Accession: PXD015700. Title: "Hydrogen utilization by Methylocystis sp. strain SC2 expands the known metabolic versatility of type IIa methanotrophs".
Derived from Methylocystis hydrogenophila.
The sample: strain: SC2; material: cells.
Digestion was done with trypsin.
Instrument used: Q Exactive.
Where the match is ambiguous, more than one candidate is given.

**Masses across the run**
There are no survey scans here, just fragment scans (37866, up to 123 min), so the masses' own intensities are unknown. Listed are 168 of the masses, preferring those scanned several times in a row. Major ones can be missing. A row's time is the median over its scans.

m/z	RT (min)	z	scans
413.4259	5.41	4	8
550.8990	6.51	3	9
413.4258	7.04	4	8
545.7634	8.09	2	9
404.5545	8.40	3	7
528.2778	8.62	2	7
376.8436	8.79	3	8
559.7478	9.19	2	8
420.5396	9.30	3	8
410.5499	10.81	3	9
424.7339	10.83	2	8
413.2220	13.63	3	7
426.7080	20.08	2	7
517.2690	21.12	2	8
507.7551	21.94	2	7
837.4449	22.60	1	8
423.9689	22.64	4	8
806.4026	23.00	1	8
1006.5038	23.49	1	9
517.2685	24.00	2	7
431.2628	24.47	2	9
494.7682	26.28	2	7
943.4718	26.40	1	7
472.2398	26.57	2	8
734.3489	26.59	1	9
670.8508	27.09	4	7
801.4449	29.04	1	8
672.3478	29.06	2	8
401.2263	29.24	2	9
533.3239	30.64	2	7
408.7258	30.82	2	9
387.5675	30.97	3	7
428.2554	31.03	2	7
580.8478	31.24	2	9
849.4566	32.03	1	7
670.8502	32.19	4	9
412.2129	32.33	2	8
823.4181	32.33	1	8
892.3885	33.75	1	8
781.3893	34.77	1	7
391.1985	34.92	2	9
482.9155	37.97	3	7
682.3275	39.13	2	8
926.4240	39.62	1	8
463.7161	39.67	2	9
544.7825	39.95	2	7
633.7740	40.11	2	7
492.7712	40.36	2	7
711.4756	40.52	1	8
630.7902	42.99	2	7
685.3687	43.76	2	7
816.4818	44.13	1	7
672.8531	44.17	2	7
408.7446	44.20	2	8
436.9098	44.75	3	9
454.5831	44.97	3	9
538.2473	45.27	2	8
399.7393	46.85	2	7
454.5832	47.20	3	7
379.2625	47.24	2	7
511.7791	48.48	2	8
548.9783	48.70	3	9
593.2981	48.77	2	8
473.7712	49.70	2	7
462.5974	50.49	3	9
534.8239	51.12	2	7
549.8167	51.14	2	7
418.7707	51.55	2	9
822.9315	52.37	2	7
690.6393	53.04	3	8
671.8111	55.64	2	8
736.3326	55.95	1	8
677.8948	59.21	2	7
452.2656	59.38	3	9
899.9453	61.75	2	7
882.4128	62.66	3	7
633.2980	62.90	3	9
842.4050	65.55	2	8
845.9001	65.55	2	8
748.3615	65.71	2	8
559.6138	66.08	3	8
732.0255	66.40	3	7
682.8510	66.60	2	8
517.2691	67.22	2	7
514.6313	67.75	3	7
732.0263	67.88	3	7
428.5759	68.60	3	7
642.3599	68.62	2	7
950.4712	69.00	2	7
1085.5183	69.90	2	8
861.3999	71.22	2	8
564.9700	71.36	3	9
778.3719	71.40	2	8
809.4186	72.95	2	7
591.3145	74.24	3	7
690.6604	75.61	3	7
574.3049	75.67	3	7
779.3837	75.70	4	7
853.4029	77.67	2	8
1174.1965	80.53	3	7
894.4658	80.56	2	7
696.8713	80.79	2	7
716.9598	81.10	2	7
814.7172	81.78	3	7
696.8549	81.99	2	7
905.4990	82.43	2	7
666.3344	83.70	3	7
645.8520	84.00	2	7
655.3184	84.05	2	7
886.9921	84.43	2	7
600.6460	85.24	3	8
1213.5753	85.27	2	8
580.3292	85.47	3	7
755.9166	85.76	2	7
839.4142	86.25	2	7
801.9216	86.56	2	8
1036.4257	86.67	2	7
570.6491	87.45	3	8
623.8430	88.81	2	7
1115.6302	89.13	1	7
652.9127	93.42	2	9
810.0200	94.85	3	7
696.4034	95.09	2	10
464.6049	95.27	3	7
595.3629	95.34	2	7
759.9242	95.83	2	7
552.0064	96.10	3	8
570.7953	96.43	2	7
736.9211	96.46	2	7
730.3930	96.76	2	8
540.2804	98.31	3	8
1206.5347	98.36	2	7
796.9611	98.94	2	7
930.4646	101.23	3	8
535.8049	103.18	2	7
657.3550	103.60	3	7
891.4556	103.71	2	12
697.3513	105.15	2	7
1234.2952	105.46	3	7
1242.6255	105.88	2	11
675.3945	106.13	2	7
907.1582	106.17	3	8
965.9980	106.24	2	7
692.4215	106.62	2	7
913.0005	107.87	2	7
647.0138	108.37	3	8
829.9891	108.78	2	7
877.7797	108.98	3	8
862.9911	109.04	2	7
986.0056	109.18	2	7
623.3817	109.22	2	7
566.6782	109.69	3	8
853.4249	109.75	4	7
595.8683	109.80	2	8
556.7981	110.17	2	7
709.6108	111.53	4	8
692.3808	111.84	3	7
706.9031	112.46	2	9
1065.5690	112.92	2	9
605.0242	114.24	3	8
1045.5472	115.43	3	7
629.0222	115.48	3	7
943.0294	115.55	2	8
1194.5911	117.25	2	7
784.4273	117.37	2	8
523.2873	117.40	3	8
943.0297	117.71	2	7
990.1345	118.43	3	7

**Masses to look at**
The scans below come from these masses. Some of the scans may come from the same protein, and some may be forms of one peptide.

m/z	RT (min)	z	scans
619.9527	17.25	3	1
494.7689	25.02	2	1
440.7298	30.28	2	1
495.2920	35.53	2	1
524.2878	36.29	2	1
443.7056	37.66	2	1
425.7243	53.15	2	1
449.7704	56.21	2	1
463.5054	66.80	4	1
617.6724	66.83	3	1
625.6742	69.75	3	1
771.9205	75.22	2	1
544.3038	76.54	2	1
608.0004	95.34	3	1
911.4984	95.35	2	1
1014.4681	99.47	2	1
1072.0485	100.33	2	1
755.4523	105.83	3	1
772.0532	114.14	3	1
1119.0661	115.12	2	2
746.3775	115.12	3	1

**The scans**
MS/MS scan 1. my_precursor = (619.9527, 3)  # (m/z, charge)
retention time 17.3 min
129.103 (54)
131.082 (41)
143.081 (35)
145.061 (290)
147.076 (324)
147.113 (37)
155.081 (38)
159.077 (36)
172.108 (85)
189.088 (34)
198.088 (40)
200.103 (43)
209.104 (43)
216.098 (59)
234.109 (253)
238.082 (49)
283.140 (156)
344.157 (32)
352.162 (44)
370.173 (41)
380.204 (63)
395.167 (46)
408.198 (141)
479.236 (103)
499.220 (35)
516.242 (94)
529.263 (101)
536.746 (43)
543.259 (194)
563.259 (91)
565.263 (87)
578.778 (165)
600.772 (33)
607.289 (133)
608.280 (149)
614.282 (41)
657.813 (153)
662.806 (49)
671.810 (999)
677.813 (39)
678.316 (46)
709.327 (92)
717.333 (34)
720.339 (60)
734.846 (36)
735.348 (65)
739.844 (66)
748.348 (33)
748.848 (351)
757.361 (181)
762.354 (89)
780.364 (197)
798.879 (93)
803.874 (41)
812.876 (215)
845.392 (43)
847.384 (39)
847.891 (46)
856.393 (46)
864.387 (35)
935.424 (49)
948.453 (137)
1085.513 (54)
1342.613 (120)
Ions assigned: -
Possible peptides: unidentified

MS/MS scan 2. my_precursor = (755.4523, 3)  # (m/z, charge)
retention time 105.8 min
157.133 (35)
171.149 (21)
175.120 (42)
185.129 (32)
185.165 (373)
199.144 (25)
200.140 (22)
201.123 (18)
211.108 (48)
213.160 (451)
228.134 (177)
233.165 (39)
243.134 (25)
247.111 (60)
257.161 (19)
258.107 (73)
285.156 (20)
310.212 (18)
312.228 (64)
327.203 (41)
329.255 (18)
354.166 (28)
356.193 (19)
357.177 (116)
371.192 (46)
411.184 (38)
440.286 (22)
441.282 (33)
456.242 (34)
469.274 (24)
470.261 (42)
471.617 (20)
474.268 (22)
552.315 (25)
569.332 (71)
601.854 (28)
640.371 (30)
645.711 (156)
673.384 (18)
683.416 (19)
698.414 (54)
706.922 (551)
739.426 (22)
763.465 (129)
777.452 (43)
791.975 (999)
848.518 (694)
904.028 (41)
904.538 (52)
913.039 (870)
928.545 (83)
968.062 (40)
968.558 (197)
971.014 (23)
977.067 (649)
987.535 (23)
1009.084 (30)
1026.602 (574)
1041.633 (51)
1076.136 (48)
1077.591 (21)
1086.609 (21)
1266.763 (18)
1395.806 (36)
Ions assigned: [(171.15, "internal VV-CO"), (175.12, "y1"), (185.17, "a2"), (199.14, "internal VV"), (200.14, "internal VQ-CO"), (213.16, "b2"), (228.13, "internal VQ"), (243.13, "internal EL"), (258.11, "internal QE"), (310.21, "internal PLV"), (312.23, "b3"), (327.20, "internal VVQ"), (357.18, "internal VQE"), (371.19, "internal QEL"), (440.29, "b4"), (456.24, "internal VVQE"), (470.26, "internal VQEL"), (552.32, "y10²⁺"), (569.33, "b5"), (601.85, "y11²⁺"), (698.41, "y13-NH3²⁺"), (706.92, "y13²⁺"), (763.47, "y14²⁺"), (791.98, "y15²⁺"), (848.52, "y16²⁺"), (904.03, "y17-H2O²⁺"), (904.54, "y17-H2O²⁺+i"), (913.04, "y17²⁺"), (968.06, "y18-H2O²⁺"), (968.56, "y18-NH3²⁺"), (977.07, "y18²⁺"), (987.54, "y9-NH3"), (1026.60, "y19²⁺"), (1076.14, "y20²⁺"), (1086.61, "y10-NH3"), (1395.81, "y13-NH3")]
Possible peptides:
#1 IVVQELGLPLVVRPSYVLGGR (confidence 0.99)
From: Carbamoyl phosphate synthase large chain (carB, A0ABX6EE01, Methylocystis rosea)

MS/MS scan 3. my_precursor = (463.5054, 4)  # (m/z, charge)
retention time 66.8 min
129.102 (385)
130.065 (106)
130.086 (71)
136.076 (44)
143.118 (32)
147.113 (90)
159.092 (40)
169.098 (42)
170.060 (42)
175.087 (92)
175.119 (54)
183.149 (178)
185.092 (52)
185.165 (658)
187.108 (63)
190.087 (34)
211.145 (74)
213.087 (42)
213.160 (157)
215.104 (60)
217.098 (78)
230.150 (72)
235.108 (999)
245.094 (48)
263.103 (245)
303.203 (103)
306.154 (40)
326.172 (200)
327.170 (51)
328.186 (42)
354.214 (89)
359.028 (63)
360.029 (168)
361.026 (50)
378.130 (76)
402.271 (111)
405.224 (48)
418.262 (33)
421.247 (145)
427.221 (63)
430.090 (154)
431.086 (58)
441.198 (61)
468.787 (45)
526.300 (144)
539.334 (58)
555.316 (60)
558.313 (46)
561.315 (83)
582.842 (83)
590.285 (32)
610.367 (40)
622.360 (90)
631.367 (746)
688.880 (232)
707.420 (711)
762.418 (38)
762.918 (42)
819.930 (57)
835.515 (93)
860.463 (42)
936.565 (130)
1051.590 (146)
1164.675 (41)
Ions assigned: [(129.10, "y1-H2O"), (130.09, "y1-NH3"), (147.11, "y1"), (169.10, "internal PA"), (183.15, "internal PL-CO"), (185.09, "internal DP-CO"), (185.17, "a2"), (187.11, "internal VD-CO"), (211.15, "internal PL"), (213.09, "internal DP"), (213.16, "b2"), (215.10, "internal VD"), (230.15, "internal TK"), (235.11, "internal DF-CO"), (263.10, "internal DF"), (303.20, "y3"), (306.15, "internal PAH"), (326.17, "internal DPL"), (328.19, "b3"), (354.21, "y7²⁺"), (378.13, "internal DFD"), (402.27, "y4"), (405.22, "internal PAHV"), (418.26, "y8²⁺"), (421.25, "y12³⁺"), (427.22, "internal PLDT"), (441.20, "internal DPLD"), (468.79, "y9²⁺"), (526.30, "y10²⁺"), (539.33, "y5"), (555.32, "internal PLDTK"), (561.32, "internal PAHVGV"), (582.84, "y11²⁺"), (590.29, "b5"), (610.37, "y6"), (622.36, "y12-H2O²⁺"), (631.37, "y12²⁺"), (688.88, "y13²⁺"), (707.42, "y7"), (762.42, "y14²⁺"), (762.92, "y14²⁺+i"), (819.93, "y15²⁺"), (835.52, "y8"), (860.46, "y16-H2O²⁺"), (936.57, "y9"), (1051.59, "y10"), (1164.68, "y11")]
Possible peptides:
#1 LVDFDPLDTKPAHVGVK (confidence 0.99)
From: Carbamoyl phosphate synthase large chain (carB, A0ABX6EE01, Methylocystis rosea)

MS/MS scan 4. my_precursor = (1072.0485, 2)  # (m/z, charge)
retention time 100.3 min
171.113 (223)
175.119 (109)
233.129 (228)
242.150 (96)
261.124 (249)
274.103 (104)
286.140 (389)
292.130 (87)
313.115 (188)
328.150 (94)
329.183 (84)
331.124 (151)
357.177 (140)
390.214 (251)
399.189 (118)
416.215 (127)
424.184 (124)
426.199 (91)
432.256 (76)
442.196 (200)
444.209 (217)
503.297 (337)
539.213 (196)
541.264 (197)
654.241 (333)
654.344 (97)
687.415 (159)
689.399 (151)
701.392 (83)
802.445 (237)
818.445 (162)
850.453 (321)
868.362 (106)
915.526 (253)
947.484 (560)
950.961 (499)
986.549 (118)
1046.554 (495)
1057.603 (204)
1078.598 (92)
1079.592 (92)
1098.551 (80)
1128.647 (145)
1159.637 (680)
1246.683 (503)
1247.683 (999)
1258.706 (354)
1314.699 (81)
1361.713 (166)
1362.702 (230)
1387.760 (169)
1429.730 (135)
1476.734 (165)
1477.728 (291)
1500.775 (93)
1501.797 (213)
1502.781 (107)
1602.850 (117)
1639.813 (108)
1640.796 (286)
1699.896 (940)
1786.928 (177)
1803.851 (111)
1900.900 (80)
Ions assigned: [(171.11, "b2"), (274.10, "internal DAS"), (286.14, "b3"), (329.18, "a4"), (357.18, "b4"), (390.21, "y3"), (416.22, "a5"), (426.20, "b5-H2O"), (442.20, "internal PTNE"), (444.21, "b5"), (503.30, "y4"), (541.26, "b6"), (654.34, "internal PTNEVL"), (689.40, "y6"), (818.45, "y7"), (850.45, "y15²⁺"), (868.36, "b9-NH3"), (947.48, "y8"), (1046.55, "y9"), (1159.64, "y10"), (1258.71, "y11"), (1387.76, "y12"), (1501.80, "y13"), (1602.85, "y14"), (1640.80, "b16"), (1699.90, "y15"), (1786.93, "y16")]
Possible peptides:
#1 GIDASPTNEVLVEESVLGWK (confidence 0.99)
From: Carbamoyl phosphate synthase large chain (carB, A0ABX6EE01, Methylocystis rosea)

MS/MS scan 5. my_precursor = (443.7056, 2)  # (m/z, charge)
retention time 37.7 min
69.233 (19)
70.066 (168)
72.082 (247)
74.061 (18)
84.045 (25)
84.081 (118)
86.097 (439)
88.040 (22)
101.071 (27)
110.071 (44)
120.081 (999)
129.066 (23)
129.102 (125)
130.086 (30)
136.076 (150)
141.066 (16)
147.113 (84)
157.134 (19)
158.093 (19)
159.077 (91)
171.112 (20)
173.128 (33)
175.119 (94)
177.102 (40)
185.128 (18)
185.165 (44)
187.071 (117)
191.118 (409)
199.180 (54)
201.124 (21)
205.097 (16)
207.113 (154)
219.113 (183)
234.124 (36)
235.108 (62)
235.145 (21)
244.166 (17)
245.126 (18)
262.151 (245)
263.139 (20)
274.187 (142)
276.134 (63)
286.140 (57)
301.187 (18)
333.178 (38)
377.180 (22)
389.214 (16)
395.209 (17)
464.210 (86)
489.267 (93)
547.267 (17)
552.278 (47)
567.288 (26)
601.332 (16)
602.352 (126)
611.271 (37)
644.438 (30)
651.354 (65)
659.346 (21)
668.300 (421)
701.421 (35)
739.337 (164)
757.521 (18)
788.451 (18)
Ions assigned: [(88.04, "D immonium"), (101.07, "internal AG-CO"), (120.08, "F immonium"), (129.07, "internal AG"), (158.09, "y1-NH3"), (175.12, "y1"), (177.10, "internal GF-CO"), (191.12, "a2"), (205.10, "internal GF"), (207.11, "internal FS-CO"), (219.11, "b2"), (235.11, "internal FS"), (245.13, "y2-NH3"), (262.15, "y2"), (276.13, "b3"), (377.18, "y3"), (464.21, "y4"), (668.30, "y6"), (739.34, "y7")]
Possible peptides:
#1 FAGFSDSR (confidence 0.99)
From: Carbamoyl phosphate synthase large chain (carB, A0ABX6EE01, Methylocystis rosea)

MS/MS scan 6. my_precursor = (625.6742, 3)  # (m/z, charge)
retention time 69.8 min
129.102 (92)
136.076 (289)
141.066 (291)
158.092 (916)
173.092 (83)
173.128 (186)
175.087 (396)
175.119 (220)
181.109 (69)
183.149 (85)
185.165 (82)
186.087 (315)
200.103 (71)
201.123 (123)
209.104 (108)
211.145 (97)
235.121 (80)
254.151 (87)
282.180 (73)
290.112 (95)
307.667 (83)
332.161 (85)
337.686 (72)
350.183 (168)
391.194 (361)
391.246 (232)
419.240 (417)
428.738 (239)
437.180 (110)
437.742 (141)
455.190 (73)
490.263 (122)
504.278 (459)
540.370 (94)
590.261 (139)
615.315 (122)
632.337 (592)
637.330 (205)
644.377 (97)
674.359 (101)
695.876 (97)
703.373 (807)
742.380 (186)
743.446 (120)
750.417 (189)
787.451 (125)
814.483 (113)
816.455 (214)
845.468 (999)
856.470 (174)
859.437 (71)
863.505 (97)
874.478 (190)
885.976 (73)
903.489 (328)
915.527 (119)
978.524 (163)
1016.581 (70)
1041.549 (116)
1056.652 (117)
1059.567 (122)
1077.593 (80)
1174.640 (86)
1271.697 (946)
Ions assigned: [(158.09, "a2"), (173.13, "internal LS-CO"), (175.12, "y1"), (181.11, "internal AH-CO"), (183.15, "internal PL-CO"), (186.09, "b2"), (200.10, "internal AQ"), (201.12, "internal LS"), (209.10, "internal AH"), (211.15, "internal PL"), (235.12, "internal HP"), (282.18, "internal APL"), (307.67, "y5-H2O²⁺"), (391.19, "y3"), (419.24, "internal PLAH"), (504.28, "y4"), (615.32, "y5-NH3"), (632.34, "y5"), (695.88, "y13-H2O²⁺"), (703.37, "y6"), (816.46, "y7"), (845.47, "y16²⁺"), (859.44, "b9"), (903.49, "y8"), (1016.58, "y9"), (1041.55, "b11-H2O"), (1059.57, "b11"), (1174.64, "y11"), (1271.70, "y12")]
Possible peptides:
#1 NAPLAHPSALSLAQLSER (confidence 0.99)
From: Heat-inducible transcription repressor HrcA (hrcA, A0ABX6EKB0, Methylocystis rosea)

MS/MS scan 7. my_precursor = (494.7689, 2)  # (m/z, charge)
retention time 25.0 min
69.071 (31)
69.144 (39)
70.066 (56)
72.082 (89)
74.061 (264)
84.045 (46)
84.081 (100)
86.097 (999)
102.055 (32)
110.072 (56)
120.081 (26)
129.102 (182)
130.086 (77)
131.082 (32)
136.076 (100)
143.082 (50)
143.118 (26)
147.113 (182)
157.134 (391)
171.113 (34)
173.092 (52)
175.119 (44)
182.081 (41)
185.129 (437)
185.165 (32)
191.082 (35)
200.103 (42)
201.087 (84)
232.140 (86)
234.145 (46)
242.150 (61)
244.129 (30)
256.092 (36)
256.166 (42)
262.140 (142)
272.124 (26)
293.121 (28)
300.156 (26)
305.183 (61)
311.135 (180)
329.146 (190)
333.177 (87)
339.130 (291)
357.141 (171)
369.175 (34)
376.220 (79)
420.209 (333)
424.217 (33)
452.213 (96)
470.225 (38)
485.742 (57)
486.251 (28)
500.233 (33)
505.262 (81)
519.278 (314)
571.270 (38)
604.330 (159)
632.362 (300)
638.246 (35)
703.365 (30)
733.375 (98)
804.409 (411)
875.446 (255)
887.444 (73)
Ions assigned: [(72.08, "V immonium"), (84.05, "E-H2O immonium"), (84.08, "K-NH3 immonium"), (86.10, "L/I immonium"), (102.06, "E immonium"), (129.10, "y1-H2O"), (130.09, "y1-NH3"), (143.08, "internal AA"), (147.11, "y1"), (157.13, "a2"), (173.09, "internal AE-CO"), (185.13, "b2"), (201.09, "internal AE"), (234.15, "y2"), (244.13, "y5-H2O²⁺"), (256.17, "b3"), (272.12, "internal AAE"), (300.16, "internal AEV"), (305.18, "y3"), (376.22, "y4"), (486.25, "precursor-NH3²⁺"), (505.26, "y5"), (604.33, "y6"), (733.38, "y7"), (804.41, "y8"), (875.45, "y9")]
Possible peptides:
#1 IAAEVEAASK (confidence 0.99)
From: Heat-inducible transcription repressor HrcA (hrcA, A0ABX6EKB0, Methylocystis rosea)

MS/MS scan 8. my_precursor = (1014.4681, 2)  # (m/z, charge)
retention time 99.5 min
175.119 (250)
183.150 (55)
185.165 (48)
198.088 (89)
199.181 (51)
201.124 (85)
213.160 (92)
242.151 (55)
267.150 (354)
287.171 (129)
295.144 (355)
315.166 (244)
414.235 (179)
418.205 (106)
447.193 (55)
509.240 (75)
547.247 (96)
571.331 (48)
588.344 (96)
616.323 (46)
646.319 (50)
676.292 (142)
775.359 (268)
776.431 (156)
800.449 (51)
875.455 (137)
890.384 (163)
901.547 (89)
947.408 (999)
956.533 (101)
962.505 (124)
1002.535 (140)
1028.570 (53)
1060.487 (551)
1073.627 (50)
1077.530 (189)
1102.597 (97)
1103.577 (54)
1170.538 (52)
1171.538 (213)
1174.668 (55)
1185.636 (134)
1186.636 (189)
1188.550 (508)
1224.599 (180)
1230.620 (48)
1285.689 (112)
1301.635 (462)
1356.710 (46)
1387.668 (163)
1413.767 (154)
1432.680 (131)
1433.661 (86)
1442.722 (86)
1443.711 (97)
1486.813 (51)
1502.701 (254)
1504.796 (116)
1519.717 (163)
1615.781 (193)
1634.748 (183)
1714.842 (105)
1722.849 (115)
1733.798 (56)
Ions assigned: [(175.12, "y1"), (242.15, "internal LQ"), (267.15, "a2"), (295.14, "b2"), (418.21, "y3"), (447.19, "internal DSML"), (509.24, "b4"), (547.25, "y4"), (676.29, "y5"), (775.36, "y6"), (890.38, "y7"), (947.41, "y8"), (1060.49, "y9"), (1170.54, "y10-H2O"), (1188.55, "y10"), (1301.64, "y11"), (1432.68, "y12"), (1519.72, "y13"), (1634.75, "y14"), (1733.80, "y15")]
Possible peptides:
#1 FFVDSMLQIGDVEENER (confidence 0.99)
From: Heat-inducible transcription repressor HrcA (hrcA, A0ABX6EKB0, Methylocystis rosea)

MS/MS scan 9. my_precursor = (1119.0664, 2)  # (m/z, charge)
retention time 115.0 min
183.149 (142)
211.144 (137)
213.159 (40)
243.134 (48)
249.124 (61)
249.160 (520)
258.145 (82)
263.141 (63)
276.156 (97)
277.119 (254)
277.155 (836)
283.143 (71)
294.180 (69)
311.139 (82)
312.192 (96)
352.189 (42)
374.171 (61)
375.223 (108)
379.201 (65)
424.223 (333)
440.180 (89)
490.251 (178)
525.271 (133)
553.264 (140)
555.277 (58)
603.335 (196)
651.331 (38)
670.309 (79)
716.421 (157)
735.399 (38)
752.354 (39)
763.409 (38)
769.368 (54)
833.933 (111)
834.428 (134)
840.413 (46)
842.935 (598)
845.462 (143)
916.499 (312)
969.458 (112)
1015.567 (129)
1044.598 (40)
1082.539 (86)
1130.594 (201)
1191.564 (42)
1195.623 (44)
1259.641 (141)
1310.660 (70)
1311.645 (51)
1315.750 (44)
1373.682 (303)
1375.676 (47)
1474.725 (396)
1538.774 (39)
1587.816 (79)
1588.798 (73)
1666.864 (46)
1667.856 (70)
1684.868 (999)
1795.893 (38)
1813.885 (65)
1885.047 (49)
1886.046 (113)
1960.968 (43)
Ions assigned: [(183.15, "internal PL-CO"), (211.14, "internal PL"), (243.13, "internal EI"), (249.12, "internal FE-CO"), (249.16, "a2"), (258.15, "y2-H2O"), (276.16, "y2"), (277.12, "internal FE"), (277.16, "b2"), (283.14, "internal YF-CO"), (294.18, "internal PLT-H2O"), (311.14, "internal YF"), (312.19, "internal PLT"), (374.17, "internal FEP"), (375.22, "y3"), (424.22, "b3"), (440.18, "internal YFE"), (490.25, "y4"), (525.27, "a4"), (553.26, "b4"), (555.28, "internal PLTNE"), (603.34, "y5"), (716.42, "y6"), (763.41, "b6"), (833.93, "y15-H2O²⁺"), (834.43, "y15-NH3²⁺"), (842.94, "y15²⁺"), (845.46, "y7"), (916.50, "y8"), (1015.57, "y9"), (1130.59, "y10"), (1259.64, "y11"), (1373.68, "y12"), (1474.73, "y13"), (1587.82, "y14"), (1666.86, "y15-H2O"), (1667.86, "y15-H2O+i"), (1684.87, "y15"), (1795.89, "y16-H2O"), (1960.97, "y17")]
Possible peptides:
#1 LYFEPLTNEDVAEILDVEK (confidence 0.99)
From: Carbamoyl phosphate synthase large chain (carB, A0ABX6EE01, Methylocystis rosea)

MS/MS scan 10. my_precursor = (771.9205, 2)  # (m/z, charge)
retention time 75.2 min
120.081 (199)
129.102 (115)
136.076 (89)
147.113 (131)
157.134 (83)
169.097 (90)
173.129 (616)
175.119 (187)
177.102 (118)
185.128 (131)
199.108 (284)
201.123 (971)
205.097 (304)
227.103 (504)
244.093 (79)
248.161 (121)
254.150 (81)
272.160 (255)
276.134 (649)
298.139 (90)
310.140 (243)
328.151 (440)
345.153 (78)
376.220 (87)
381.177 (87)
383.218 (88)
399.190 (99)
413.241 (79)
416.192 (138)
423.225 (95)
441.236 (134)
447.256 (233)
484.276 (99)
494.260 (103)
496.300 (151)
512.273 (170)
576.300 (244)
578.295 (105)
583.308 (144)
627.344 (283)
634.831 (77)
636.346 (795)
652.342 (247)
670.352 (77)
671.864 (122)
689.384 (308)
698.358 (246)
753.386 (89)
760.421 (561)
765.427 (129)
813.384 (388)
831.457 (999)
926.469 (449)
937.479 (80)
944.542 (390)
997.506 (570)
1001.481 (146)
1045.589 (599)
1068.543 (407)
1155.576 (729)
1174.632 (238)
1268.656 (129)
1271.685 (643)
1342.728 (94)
Ions assigned: [(129.10, "y1-H2O"), (147.11, "y1"), (157.13, "internal LA-CO"), (169.10, "internal AP"), (173.13, "a2"), (185.13, "internal LA"), (199.11, "internal PE-CO"), (201.12, "b2"), (227.10, "internal PE"), (248.16, "y2"), (254.15, "b3-H2O"), (272.16, "b3"), (298.14, "internal APE"), (310.14, "internal PET-H2O"), (328.15, "internal PET"), (376.22, "y3"), (399.19, "internal APET"), (441.24, "internal PETI"), (447.26, "y4"), (512.27, "internal PETIA"), (576.30, "y5"), (583.31, "internal PETIAA"), (627.34, "y12-H2O²⁺"), (636.35, "y12²⁺"), (671.86, "y13²⁺"), (689.38, "y6"), (760.42, "y7"), (831.46, "y8"), (944.54, "y9"), (1045.59, "y10"), (1174.63, "y11"), (1271.69, "y12"), (1342.73, "y13")]
Possible peptides:
#1 SLAPETIAALEAQTK (confidence 0.99)
From: Carbamoyl phosphate synthase large chain (carB, A0ABX6EE01, Methylocystis rosea)
Another precursor seems to contribute: GFALSAALDSDIAHR/2 at m/z 772.40, with y1 175.12, b2 205.10, b3 276.13, y3 383.22, y4 496.30, y6 698.36, y7 813.38, y8 926.47, y9 997.51, y10 1068.54, y11 1155.58, y12 1268.66

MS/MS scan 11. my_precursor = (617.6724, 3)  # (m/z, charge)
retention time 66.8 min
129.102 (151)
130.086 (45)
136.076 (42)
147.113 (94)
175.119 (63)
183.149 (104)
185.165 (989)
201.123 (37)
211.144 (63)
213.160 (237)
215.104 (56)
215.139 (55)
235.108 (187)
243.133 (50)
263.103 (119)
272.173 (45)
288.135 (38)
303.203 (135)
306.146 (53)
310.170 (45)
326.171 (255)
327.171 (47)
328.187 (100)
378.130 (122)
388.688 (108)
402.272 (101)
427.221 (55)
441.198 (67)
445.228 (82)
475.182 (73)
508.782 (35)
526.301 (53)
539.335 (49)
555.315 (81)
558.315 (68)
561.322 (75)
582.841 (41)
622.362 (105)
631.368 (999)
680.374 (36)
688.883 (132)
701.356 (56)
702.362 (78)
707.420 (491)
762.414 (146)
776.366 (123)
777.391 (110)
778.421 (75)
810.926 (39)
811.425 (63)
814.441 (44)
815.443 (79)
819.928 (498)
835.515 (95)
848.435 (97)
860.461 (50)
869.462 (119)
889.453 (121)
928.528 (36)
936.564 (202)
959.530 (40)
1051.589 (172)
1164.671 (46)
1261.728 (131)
The same neutral mass as scan 3, at another charge and at about the same time. The peaks in common include scan 3's y10, y10²⁺, y11, y11²⁺, y12²⁺, y13²⁺, y14²⁺ and y15²⁺.
Ions assigned: [(129.10, "y1-H2O"), (130.09, "y1-NH3"), (147.11, "y1"), (183.15, "internal PL-CO"), (185.17, "a2"), (211.14, "internal PL"), (213.16, "b2"), (215.10, "internal VD"), (235.11, "internal DF-CO"), (263.10, "internal DF"), (303.20, "y3"), (326.17, "internal DPL"), (328.19, "b3"), (378.13, "internal DFD"), (402.27, "y4"), (427.22, "internal PLDT"), (441.20, "internal DPLD"), (475.18, "internal DFDP"), (526.30, "y10²⁺"), (539.34, "y5"), (555.32, "internal PLDTK"), (582.84, "y11²⁺"), (622.36, "y12-H2O²⁺"), (631.37, "y12²⁺"), (680.37, "y13-NH3²⁺"), (688.88, "y13²⁺"), (707.42, "y7"), (762.41, "y14²⁺"), (810.93, "y15-H2O²⁺"), (811.43, "y15-H2O²⁺+i"), (819.93, "y15²⁺"), (835.52, "y8"), (860.46, "y16-H2O²⁺"), (869.46, "y16²⁺"), (936.56, "y9"), (1051.59, "y10"), (1164.67, "y11"), (1261.73, "y12")]
Possible peptides:
#1 LVDFDPLDTKPAHVGVK (confidence 0.99)
From: Carbamoyl phosphate synthase large chain (carB, A0ABX6EE01, Methylocystis rosea)

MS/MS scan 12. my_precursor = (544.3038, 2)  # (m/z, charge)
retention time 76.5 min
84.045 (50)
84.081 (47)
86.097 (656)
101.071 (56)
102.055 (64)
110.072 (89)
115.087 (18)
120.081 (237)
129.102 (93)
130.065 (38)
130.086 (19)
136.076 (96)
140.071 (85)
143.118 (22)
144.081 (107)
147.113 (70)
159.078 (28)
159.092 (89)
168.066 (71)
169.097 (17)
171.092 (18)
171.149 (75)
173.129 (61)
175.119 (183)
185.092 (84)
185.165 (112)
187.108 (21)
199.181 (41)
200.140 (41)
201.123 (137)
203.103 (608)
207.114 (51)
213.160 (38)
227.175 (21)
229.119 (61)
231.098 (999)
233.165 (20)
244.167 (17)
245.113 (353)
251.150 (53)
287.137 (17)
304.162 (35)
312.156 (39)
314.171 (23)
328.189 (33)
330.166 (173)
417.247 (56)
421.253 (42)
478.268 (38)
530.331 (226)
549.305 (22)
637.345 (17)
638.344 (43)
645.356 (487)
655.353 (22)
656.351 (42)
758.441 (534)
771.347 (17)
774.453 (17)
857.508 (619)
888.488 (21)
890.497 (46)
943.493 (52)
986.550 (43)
Ions assigned: [(84.05, "E-H2O immonium"), (86.10, "L/I immonium"), (102.06, "E immonium"), (175.12, "y1"), (185.17, "internal VI-CO"), (199.18, "internal LL-CO"), (201.12, "internal EV-CO"), (203.10, "a2"), (213.16, "internal VI"), (227.18, "internal LL"), (229.12, "internal EV"), (231.10, "b2"), (287.14, "y2-NH3"), (304.16, "y2"), (312.16, "b3-H2O"), (328.19, "internal VID"), (330.17, "b3"), (417.25, "y3"), (530.33, "y4"), (645.36, "y5"), (758.44, "y6"), (857.51, "y7"), (986.55, "y8")]
Possible peptides:
#1 TEVIDLLER (confidence 0.99)
From: Heat-inducible transcription repressor HrcA (hrcA, A0ABX6EKB0, Methylocystis rosea)

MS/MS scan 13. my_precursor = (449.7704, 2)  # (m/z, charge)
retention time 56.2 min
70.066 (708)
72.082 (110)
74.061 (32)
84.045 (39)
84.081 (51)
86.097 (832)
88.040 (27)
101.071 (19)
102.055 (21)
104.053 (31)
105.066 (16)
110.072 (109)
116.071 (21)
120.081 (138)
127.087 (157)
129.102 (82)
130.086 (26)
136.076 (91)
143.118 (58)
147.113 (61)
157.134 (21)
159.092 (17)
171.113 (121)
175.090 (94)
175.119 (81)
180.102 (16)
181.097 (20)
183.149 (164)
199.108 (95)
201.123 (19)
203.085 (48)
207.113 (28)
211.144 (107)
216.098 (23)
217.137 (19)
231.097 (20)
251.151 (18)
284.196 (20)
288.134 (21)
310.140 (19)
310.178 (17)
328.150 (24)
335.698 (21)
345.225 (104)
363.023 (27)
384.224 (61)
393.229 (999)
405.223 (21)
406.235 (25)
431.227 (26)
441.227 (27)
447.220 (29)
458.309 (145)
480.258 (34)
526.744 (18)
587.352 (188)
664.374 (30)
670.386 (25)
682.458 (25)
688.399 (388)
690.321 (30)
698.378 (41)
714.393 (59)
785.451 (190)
Ions assigned: [(70.07, "P immonium"), (74.06, "T immonium"), (84.05, "E-H2O immonium"), (86.10, "L/I immonium"), (102.06, "E immonium"), (143.12, "internal LG-CO"), (171.11, "internal LG"), (175.12, "y1"), (181.10, "internal PT-H2O"), (183.15, "a2"), (199.11, "internal PT"), (211.14, "b2"), (231.10, "internal TE"), (284.20, "a3"), (310.14, "internal PTE-H2O"), (328.15, "internal PTE"), (335.70, "y6-H2O²⁺"), (345.23, "y3"), (384.22, "y7-H2O²⁺"), (393.23, "y7²⁺"), (458.31, "y4"), (587.35, "y5"), (670.39, "y6-H2O"), (688.40, "y6"), (785.45, "y7")]
Possible peptides:
#1 LPTELGLR (confidence 0.99)
From: Heat-inducible transcription repressor HrcA (hrcA, A0ABX6EKB0, Methylocystis rosea)

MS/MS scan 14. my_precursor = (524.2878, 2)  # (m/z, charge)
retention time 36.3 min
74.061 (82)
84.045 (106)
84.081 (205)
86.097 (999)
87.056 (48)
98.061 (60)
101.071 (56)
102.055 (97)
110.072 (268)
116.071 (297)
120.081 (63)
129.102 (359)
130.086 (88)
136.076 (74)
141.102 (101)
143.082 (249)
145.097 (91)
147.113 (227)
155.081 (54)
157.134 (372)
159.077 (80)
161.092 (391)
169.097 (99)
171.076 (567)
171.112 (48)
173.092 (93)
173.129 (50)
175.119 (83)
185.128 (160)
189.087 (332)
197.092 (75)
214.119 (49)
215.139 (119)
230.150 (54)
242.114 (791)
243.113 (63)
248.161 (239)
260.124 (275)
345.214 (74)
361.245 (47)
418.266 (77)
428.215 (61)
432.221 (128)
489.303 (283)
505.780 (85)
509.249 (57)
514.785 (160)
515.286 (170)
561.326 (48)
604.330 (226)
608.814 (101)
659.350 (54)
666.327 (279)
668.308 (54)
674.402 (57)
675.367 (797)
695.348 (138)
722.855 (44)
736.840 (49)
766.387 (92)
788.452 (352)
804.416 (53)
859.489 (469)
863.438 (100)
Ions assigned: [(74.06, "T immonium"), (84.08, "K-NH3 immonium"), (86.10, "L/I immonium"), (129.10, "y1-H2O"), (130.09, "y1-NH3"), (145.10, "internal TA-CO"), (147.11, "y1"), (155.08, "internal TA-H2O"), (157.13, "internal AI-CO"), (161.09, "a2"), (171.08, "b2-H2O"), (171.11, "internal GL"), (173.09, "internal TA"), (185.13, "internal AI"), (189.09, "b2"), (215.14, "internal LT"), (230.15, "y2-H2O"), (242.11, "b3-H2O"), (248.16, "y2"), (260.12, "b3"), (361.25, "y3"), (418.27, "y4"), (489.30, "y5"), (515.29, "precursor-H2O²⁺"), (604.33, "y6"), (675.37, "y7"), (788.45, "y8"), (859.49, "y9")]
Possible peptides:
#1 STAIADAGLTK (confidence 0.99)
From: Plasmid partitioning protein RepA (LMG27198_49120, A0A9W6GZV7, Methylocystis echinoides)

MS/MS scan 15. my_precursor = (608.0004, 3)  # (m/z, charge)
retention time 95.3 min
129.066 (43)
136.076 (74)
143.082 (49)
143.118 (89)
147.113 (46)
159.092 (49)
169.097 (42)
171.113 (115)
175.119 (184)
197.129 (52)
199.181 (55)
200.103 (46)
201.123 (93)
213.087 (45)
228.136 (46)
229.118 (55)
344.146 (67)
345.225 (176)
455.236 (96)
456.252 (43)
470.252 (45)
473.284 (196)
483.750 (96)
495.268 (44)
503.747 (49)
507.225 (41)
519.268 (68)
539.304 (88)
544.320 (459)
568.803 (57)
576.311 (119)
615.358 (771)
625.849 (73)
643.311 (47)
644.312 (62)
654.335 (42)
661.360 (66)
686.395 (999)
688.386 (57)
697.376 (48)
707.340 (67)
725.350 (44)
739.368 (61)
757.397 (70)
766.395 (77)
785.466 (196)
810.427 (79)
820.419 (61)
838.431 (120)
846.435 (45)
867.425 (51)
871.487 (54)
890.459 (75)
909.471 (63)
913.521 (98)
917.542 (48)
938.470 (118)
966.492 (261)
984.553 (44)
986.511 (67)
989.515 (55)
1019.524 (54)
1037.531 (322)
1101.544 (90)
Ions assigned: [(129.07, "internal AG"), (136.08, "Y immonium"), (143.08, "internal AA"), (143.12, "internal AV-CO"), (171.11, "internal AV"), (175.12, "y1"), (197.13, "b2"), (200.10, "internal AQ"), (228.14, "internal GAV"), (345.23, "y3"), (456.25, "y4-NH3"), (473.28, "y4"), (544.32, "y5"), (615.36, "y6"), (686.40, "y7"), (707.34, "b6-H2O"), (725.35, "b6"), (739.37, "internal PYYTTL"), (785.47, "y8"), (820.42, "b7-H2O"), (838.43, "b7"), (909.47, "b8"), (913.52, "y10"), (966.49, "b9"), (984.55, "y11"), (1019.52, "b10-H2O"), (1037.53, "b10")]
Possible peptides:
#1 VPYYTTLAGAVAAAQGIR (confidence 0.98)
From: Carbamoyl phosphate synthase large chain (carB, A0ABX6EE01, Methylocystis rosea)

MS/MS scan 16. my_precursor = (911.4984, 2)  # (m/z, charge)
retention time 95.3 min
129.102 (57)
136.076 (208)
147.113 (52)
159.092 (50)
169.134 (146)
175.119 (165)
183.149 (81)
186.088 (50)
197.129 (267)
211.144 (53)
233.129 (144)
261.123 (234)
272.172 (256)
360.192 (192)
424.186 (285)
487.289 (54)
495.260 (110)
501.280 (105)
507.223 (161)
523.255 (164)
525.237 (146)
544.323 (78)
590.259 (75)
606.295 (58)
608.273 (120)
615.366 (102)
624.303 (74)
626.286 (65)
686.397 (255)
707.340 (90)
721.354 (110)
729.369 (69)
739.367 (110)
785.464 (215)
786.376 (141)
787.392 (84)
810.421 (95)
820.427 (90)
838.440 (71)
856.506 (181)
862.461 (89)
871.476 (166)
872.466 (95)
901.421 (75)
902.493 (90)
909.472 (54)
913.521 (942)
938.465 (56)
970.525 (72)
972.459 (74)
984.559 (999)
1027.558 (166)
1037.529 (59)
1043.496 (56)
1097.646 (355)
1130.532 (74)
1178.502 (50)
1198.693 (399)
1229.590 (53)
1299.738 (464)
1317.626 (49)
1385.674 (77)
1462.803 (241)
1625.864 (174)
Same neutral mass as scan 15, at another charge and at about the same time. Recurring here: that scan's b8, b10, y1, y5, y7, y8, y10 and y11.
Ions assigned: [(136.08, "Y immonium"), (169.13, "a2"), (175.12, "y1"), (186.09, "internal QG"), (197.13, "b2"), (233.13, "internal PY-CO"), (261.12, "internal PY"), (360.19, "b3"), (424.19, "internal PYY"), (495.26, "a4"), (523.26, "b4"), (525.24, "internal PYYT"), (544.32, "y5"), (606.30, "b5-H2O"), (624.30, "b5"), (626.29, "internal PYYTT"), (686.40, "y7"), (707.34, "b6-H2O"), (739.37, "internal PYYTTL"), (785.46, "y8"), (820.43, "b7-H2O"), (838.44, "b7"), (856.51, "y9"), (902.49, "precursor-H2O²⁺"), (909.47, "b8"), (913.52, "y10"), (984.56, "y11"), (1037.53, "b10"), (1097.65, "y12"), (1198.69, "y13"), (1299.74, "y14"), (1462.80, "y15"), (1625.86, "y16")]
Possible peptides:
#1 VPYYTTLAGAVAAAQGIR (confidence 0.99)
From: Carbamoyl phosphate synthase large chain (carB, A0ABX6EE01, Methylocystis rosea)

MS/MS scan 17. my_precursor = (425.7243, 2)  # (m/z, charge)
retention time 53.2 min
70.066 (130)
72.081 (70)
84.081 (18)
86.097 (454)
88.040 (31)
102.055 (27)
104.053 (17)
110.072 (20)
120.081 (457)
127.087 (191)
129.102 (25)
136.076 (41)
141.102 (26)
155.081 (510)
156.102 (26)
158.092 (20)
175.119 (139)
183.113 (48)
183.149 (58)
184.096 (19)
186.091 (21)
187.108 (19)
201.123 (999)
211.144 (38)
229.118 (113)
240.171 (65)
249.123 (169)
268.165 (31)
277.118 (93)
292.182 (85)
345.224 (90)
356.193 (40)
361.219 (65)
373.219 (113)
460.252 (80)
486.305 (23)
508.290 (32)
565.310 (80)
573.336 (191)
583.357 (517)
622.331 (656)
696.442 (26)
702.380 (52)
Ions assigned: [(72.08, "V immonium"), (86.10, "L/I immonium"), (88.04, "a1"), (120.08, "F immonium"), (158.09, "y1-NH3"), (175.12, "y1"), (187.11, "internal SV"), (201.12, "a2"), (229.12, "b2"), (361.22, "y3"), (508.29, "y4"), (565.31, "y5"), (622.33, "y6")]
Possible peptides:
#1 DLGGFSVR (confidence 0.98)
From: Pirin family protein (F7D13_04000, A0ABX6EEK3, Methylocystis rosea)
Another precursor seems to contribute: GPIPLPTR/2 at m/z 425.76, with b2 155.08, b3 268.17, y3 373.22, y4 486.31, y5 583.36, y6 696.44

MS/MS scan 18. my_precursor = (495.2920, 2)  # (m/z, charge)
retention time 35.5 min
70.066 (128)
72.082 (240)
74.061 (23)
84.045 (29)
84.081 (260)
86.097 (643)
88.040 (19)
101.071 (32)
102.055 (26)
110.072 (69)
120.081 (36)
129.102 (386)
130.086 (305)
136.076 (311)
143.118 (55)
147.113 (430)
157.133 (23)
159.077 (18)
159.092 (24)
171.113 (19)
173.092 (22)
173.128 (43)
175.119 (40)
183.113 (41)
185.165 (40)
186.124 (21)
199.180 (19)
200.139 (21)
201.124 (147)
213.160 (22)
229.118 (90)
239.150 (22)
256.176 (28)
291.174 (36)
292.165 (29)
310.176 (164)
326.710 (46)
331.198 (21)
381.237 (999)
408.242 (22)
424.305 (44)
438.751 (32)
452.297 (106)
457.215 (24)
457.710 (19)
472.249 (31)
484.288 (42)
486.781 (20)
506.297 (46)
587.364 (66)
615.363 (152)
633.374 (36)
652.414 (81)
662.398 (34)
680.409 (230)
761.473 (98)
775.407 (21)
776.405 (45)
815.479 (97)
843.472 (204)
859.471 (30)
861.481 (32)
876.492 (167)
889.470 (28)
Ions assigned: [(70.07, "P immonium"), (72.08, "V immonium"), (84.08, "K-NH3 immonium"), (86.10, "L/I immonium"), (88.04, "D immonium"), (129.10, "y1-H2O"), (130.09, "y1-NH3"), (136.08, "Y immonium"), (147.11, "y1"), (201.12, "a2"), (229.12, "b2"), (256.18, "internal VR"), (291.17, "b5²⁺"), (292.17, "y2-H2O"), (310.18, "y2"), (381.24, "y6²⁺"), (438.75, "y7²⁺"), (452.30, "internal VRPV"), (484.29, "b4"), (486.78, "precursor-NH3²⁺"), (506.30, "y4"), (652.41, "a6"), (662.40, "y5"), (680.41, "b6"), (761.47, "y6"), (815.48, "a7"), (843.47, "b7"), (859.47, "y7-NH3"), (876.49, "y7")]
Possible peptides:
#1 LDVRPVYK (confidence 0.99)
From: Carbamoyl phosphate synthase large chain (carB, A0ABX6EE01, Methylocystis rosea)

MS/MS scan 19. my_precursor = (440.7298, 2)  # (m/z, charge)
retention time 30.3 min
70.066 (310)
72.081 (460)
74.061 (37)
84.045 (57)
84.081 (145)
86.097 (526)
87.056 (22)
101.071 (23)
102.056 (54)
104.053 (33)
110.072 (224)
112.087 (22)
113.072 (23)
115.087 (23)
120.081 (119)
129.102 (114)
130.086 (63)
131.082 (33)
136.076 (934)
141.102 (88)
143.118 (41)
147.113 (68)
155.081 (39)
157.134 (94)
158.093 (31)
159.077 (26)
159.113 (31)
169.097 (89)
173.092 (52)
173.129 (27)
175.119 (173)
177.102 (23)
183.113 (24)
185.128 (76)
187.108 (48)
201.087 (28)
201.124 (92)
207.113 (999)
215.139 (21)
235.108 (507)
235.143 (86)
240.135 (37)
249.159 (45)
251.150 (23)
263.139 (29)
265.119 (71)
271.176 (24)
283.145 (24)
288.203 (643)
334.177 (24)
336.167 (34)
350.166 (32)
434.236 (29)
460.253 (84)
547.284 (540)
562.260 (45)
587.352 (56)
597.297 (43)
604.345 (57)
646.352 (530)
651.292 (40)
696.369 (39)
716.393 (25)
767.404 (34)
Ions assigned: [(72.08, "V immonium"), (86.10, "L/I immonium"), (112.09, "R-NH3 immonium"), (136.08, "Y immonium"), (158.09, "y1-NH3"), (159.11, "internal VS-CO"), (169.10, "internal VS-H2O"), (175.12, "y1"), (187.11, "internal VS"), (207.11, "a2"), (235.11, "b2"), (235.14, "internal YV-CO"), (263.14, "internal YV"), (271.18, "y2-NH3"), (288.20, "y2"), (334.18, "b3"), (460.25, "y4"), (547.28, "y5"), (646.35, "y6")]
Possible peptides:
#1 AYVSGDLR (confidence 0.95)
From: Carbamoyl phosphate synthase large chain (carB, A0ABX6EE01, Methylocystis rosea)

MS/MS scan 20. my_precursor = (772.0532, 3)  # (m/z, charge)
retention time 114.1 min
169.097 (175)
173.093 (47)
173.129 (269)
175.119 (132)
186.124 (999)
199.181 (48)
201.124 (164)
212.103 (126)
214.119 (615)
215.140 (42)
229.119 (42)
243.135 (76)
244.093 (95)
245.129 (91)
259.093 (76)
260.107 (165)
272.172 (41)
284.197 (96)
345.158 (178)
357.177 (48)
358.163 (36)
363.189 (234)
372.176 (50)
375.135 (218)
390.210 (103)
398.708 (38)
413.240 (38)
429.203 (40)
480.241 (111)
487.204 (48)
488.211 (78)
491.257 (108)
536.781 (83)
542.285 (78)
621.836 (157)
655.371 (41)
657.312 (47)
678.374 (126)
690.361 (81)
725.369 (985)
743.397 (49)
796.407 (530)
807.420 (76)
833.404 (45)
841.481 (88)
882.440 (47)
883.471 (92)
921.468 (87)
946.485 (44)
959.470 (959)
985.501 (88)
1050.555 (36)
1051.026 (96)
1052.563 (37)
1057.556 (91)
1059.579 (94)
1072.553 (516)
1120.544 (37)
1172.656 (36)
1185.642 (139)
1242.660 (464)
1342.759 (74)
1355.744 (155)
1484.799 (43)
Ions assigned: [(169.10, "internal AP"), (175.12, "y1"), (186.12, "a2"), (201.12, "internal DL-CO"), (214.12, "b2"), (215.14, "internal LE-CO"), (229.12, "internal DL"), (243.14, "internal LE"), (244.09, "internal QD"), (259.09, "internal EE"), (260.11, "internal MQ"), (284.20, "internal LGL"), (345.16, "b3"), (357.18, "internal QDL"), (358.16, "internal DLE"), (363.19, "y7²⁺"), (372.18, "internal LEE"), (375.14, "internal MQD"), (390.21, "y4"), (398.71, "y8²⁺"), (413.24, "internal ELGL"), (480.24, "y9²⁺"), (487.20, "internal DLEE"), (491.26, "y5"), (536.78, "y10²⁺"), (621.84, "y12²⁺"), (678.37, "y13²⁺"), (725.37, "y7"), (796.41, "y8"), (807.42, "y15²⁺"), (921.47, "y17²⁺"), (959.47, "y9"), (985.50, "y18²⁺"), (1051.03, "y19²⁺"), (1072.55, "y10"), (1185.64, "y11"), (1242.66, "y12"), (1355.74, "y13"), (1484.80, "y14")]
Possible peptides:
#1 NVMQDLEELGLIYAPHTSAGR (confidence 0.99)
From: Heat-inducible transcription repressor HrcA (hrcA, A0ABX6EKB0, Methylocystis rosea)

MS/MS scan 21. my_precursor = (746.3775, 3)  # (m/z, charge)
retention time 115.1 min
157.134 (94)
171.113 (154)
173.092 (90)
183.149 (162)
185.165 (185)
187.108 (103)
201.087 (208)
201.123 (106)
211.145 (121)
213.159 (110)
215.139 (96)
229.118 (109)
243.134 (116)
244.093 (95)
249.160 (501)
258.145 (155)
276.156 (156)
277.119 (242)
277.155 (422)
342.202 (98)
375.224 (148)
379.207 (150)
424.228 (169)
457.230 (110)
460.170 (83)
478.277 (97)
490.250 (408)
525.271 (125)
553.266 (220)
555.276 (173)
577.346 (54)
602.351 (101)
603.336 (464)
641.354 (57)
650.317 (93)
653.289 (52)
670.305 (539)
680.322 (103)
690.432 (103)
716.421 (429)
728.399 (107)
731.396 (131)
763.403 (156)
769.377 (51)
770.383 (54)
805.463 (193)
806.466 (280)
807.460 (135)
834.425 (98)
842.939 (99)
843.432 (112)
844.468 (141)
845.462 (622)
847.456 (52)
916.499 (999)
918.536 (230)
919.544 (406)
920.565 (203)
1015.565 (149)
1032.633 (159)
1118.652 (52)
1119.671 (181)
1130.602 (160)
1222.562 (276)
Same neutral mass as scan 9, at another charge and at about the same time. Recurring here: scan 9's y4, y5, y6, y7, y8, y9, y10 and y15²⁺.
Ions assigned: [(173.09, "internal AE-CO"), (183.15, "internal PL-CO"), (201.09, "internal AE"), (201.12, "internal LD-CO"), (211.15, "internal PL"), (215.14, "internal LT"), (229.12, "internal LD"), (243.13, "internal EI"), (244.09, "internal NE"), (249.16, "a2"), (258.15, "y2-H2O"), (276.16, "y2"), (277.12, "internal FE"), (277.16, "b2"), (342.20, "internal ILD"), (375.22, "y3"), (424.23, "b3"), (457.23, "internal LDVE"), (460.17, "internal TNED"), (490.25, "y4"), (525.27, "a4"), (553.27, "b4"), (555.28, "internal PLTNE"), (603.34, "y5"), (650.32, "b5"), (670.31, "internal PLTNED"), (716.42, "y6"), (763.40, "b6"), (834.43, "y15-NH3²⁺"), (842.94, "y15²⁺"), (845.46, "y7"), (916.50, "y8"), (1015.57, "y9"), (1130.60, "y10"), (1222.56, "b10")]
Possible peptides:
#1 LYFEPLTNEDVAEILDVEK (confidence 0.99)
From: Carbamoyl phosphate synthase large chain (carB, A0ABX6EE01, Methylocystis rosea)
Another precursor seems to contribute: LGSNSLIDLVVFGR/2 at m/z 745.42, with b2 171.11, y3 379.21, y4 478.28, y5 577.35, y6 690.43, y8 918.54, y10 1118.65

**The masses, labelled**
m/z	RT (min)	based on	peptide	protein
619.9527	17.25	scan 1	unlabelled	-
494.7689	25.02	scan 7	IAAEVEAASK	hrcA
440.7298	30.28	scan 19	AYVSGDLR	carB
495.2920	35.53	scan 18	LDVRPVYK	carB
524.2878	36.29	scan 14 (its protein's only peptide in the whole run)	STAIADAGLTK	Plasmid partitioning protein RepA (A0A9W6GZV7) (rests on one peptide)
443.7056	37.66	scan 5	FAGFSDSR	carB
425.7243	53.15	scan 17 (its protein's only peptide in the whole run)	DLGGFSVR	Pirin family protein (A0ABX6EEK3) (rests on one peptide)
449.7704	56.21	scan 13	LPTELGLR	hrcA
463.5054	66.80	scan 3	LVDFDPLDTKPAHVGVK	carB
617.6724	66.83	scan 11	LVDFDPLDTKPAHVGVK	carB
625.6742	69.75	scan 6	NAPLAHPSALSLAQLSER	hrcA
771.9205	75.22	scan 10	SLAPETIAALEAQTK	carB
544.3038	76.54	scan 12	TEVIDLLER	hrcA
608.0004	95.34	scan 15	VPYYTTLAGAVAAAQGIR	carB
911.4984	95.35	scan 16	VPYYTTLAGAVAAAQGIR	carB
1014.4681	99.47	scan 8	FFVDSMLQIGDVEENER	hrcA
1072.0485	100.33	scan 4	GIDASPTNEVLVEESVLGWK	carB
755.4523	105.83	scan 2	IVVQELGLPLVVRPSYVLGGR	carB
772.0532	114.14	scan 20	NVMQDLEELGLIYAPHTSAGR	hrcA
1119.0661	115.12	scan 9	LYFEPLTNEDVAEILDVEK	carB
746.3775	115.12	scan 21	LYFEPLTNEDVAEILDVEK	carB

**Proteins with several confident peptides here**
- Scans 2, 3, 4, 5, 9, 10, 11, 15, 16, 18, 19 and 21: 9 peptides of Carbamoyl phosphate synthase large chain (carB, A0ABX6EE01, Methylocystis rosea). These scans cover residues 200-219, 500-507, 526-533, 627-645, 718-738, 836-850, 910-926 and 1073-1098 of its 1112 residues.
- Scans 6, 7, 8, 12, 13 and 20: 6 peptides of Heat-inducible transcription repressor HrcA (hrcA, A0ABX6EKB0, Methylocystis rosea). These scans cover residues 4-21, 60-105, 108-117 and 282-290 of its 361 residues.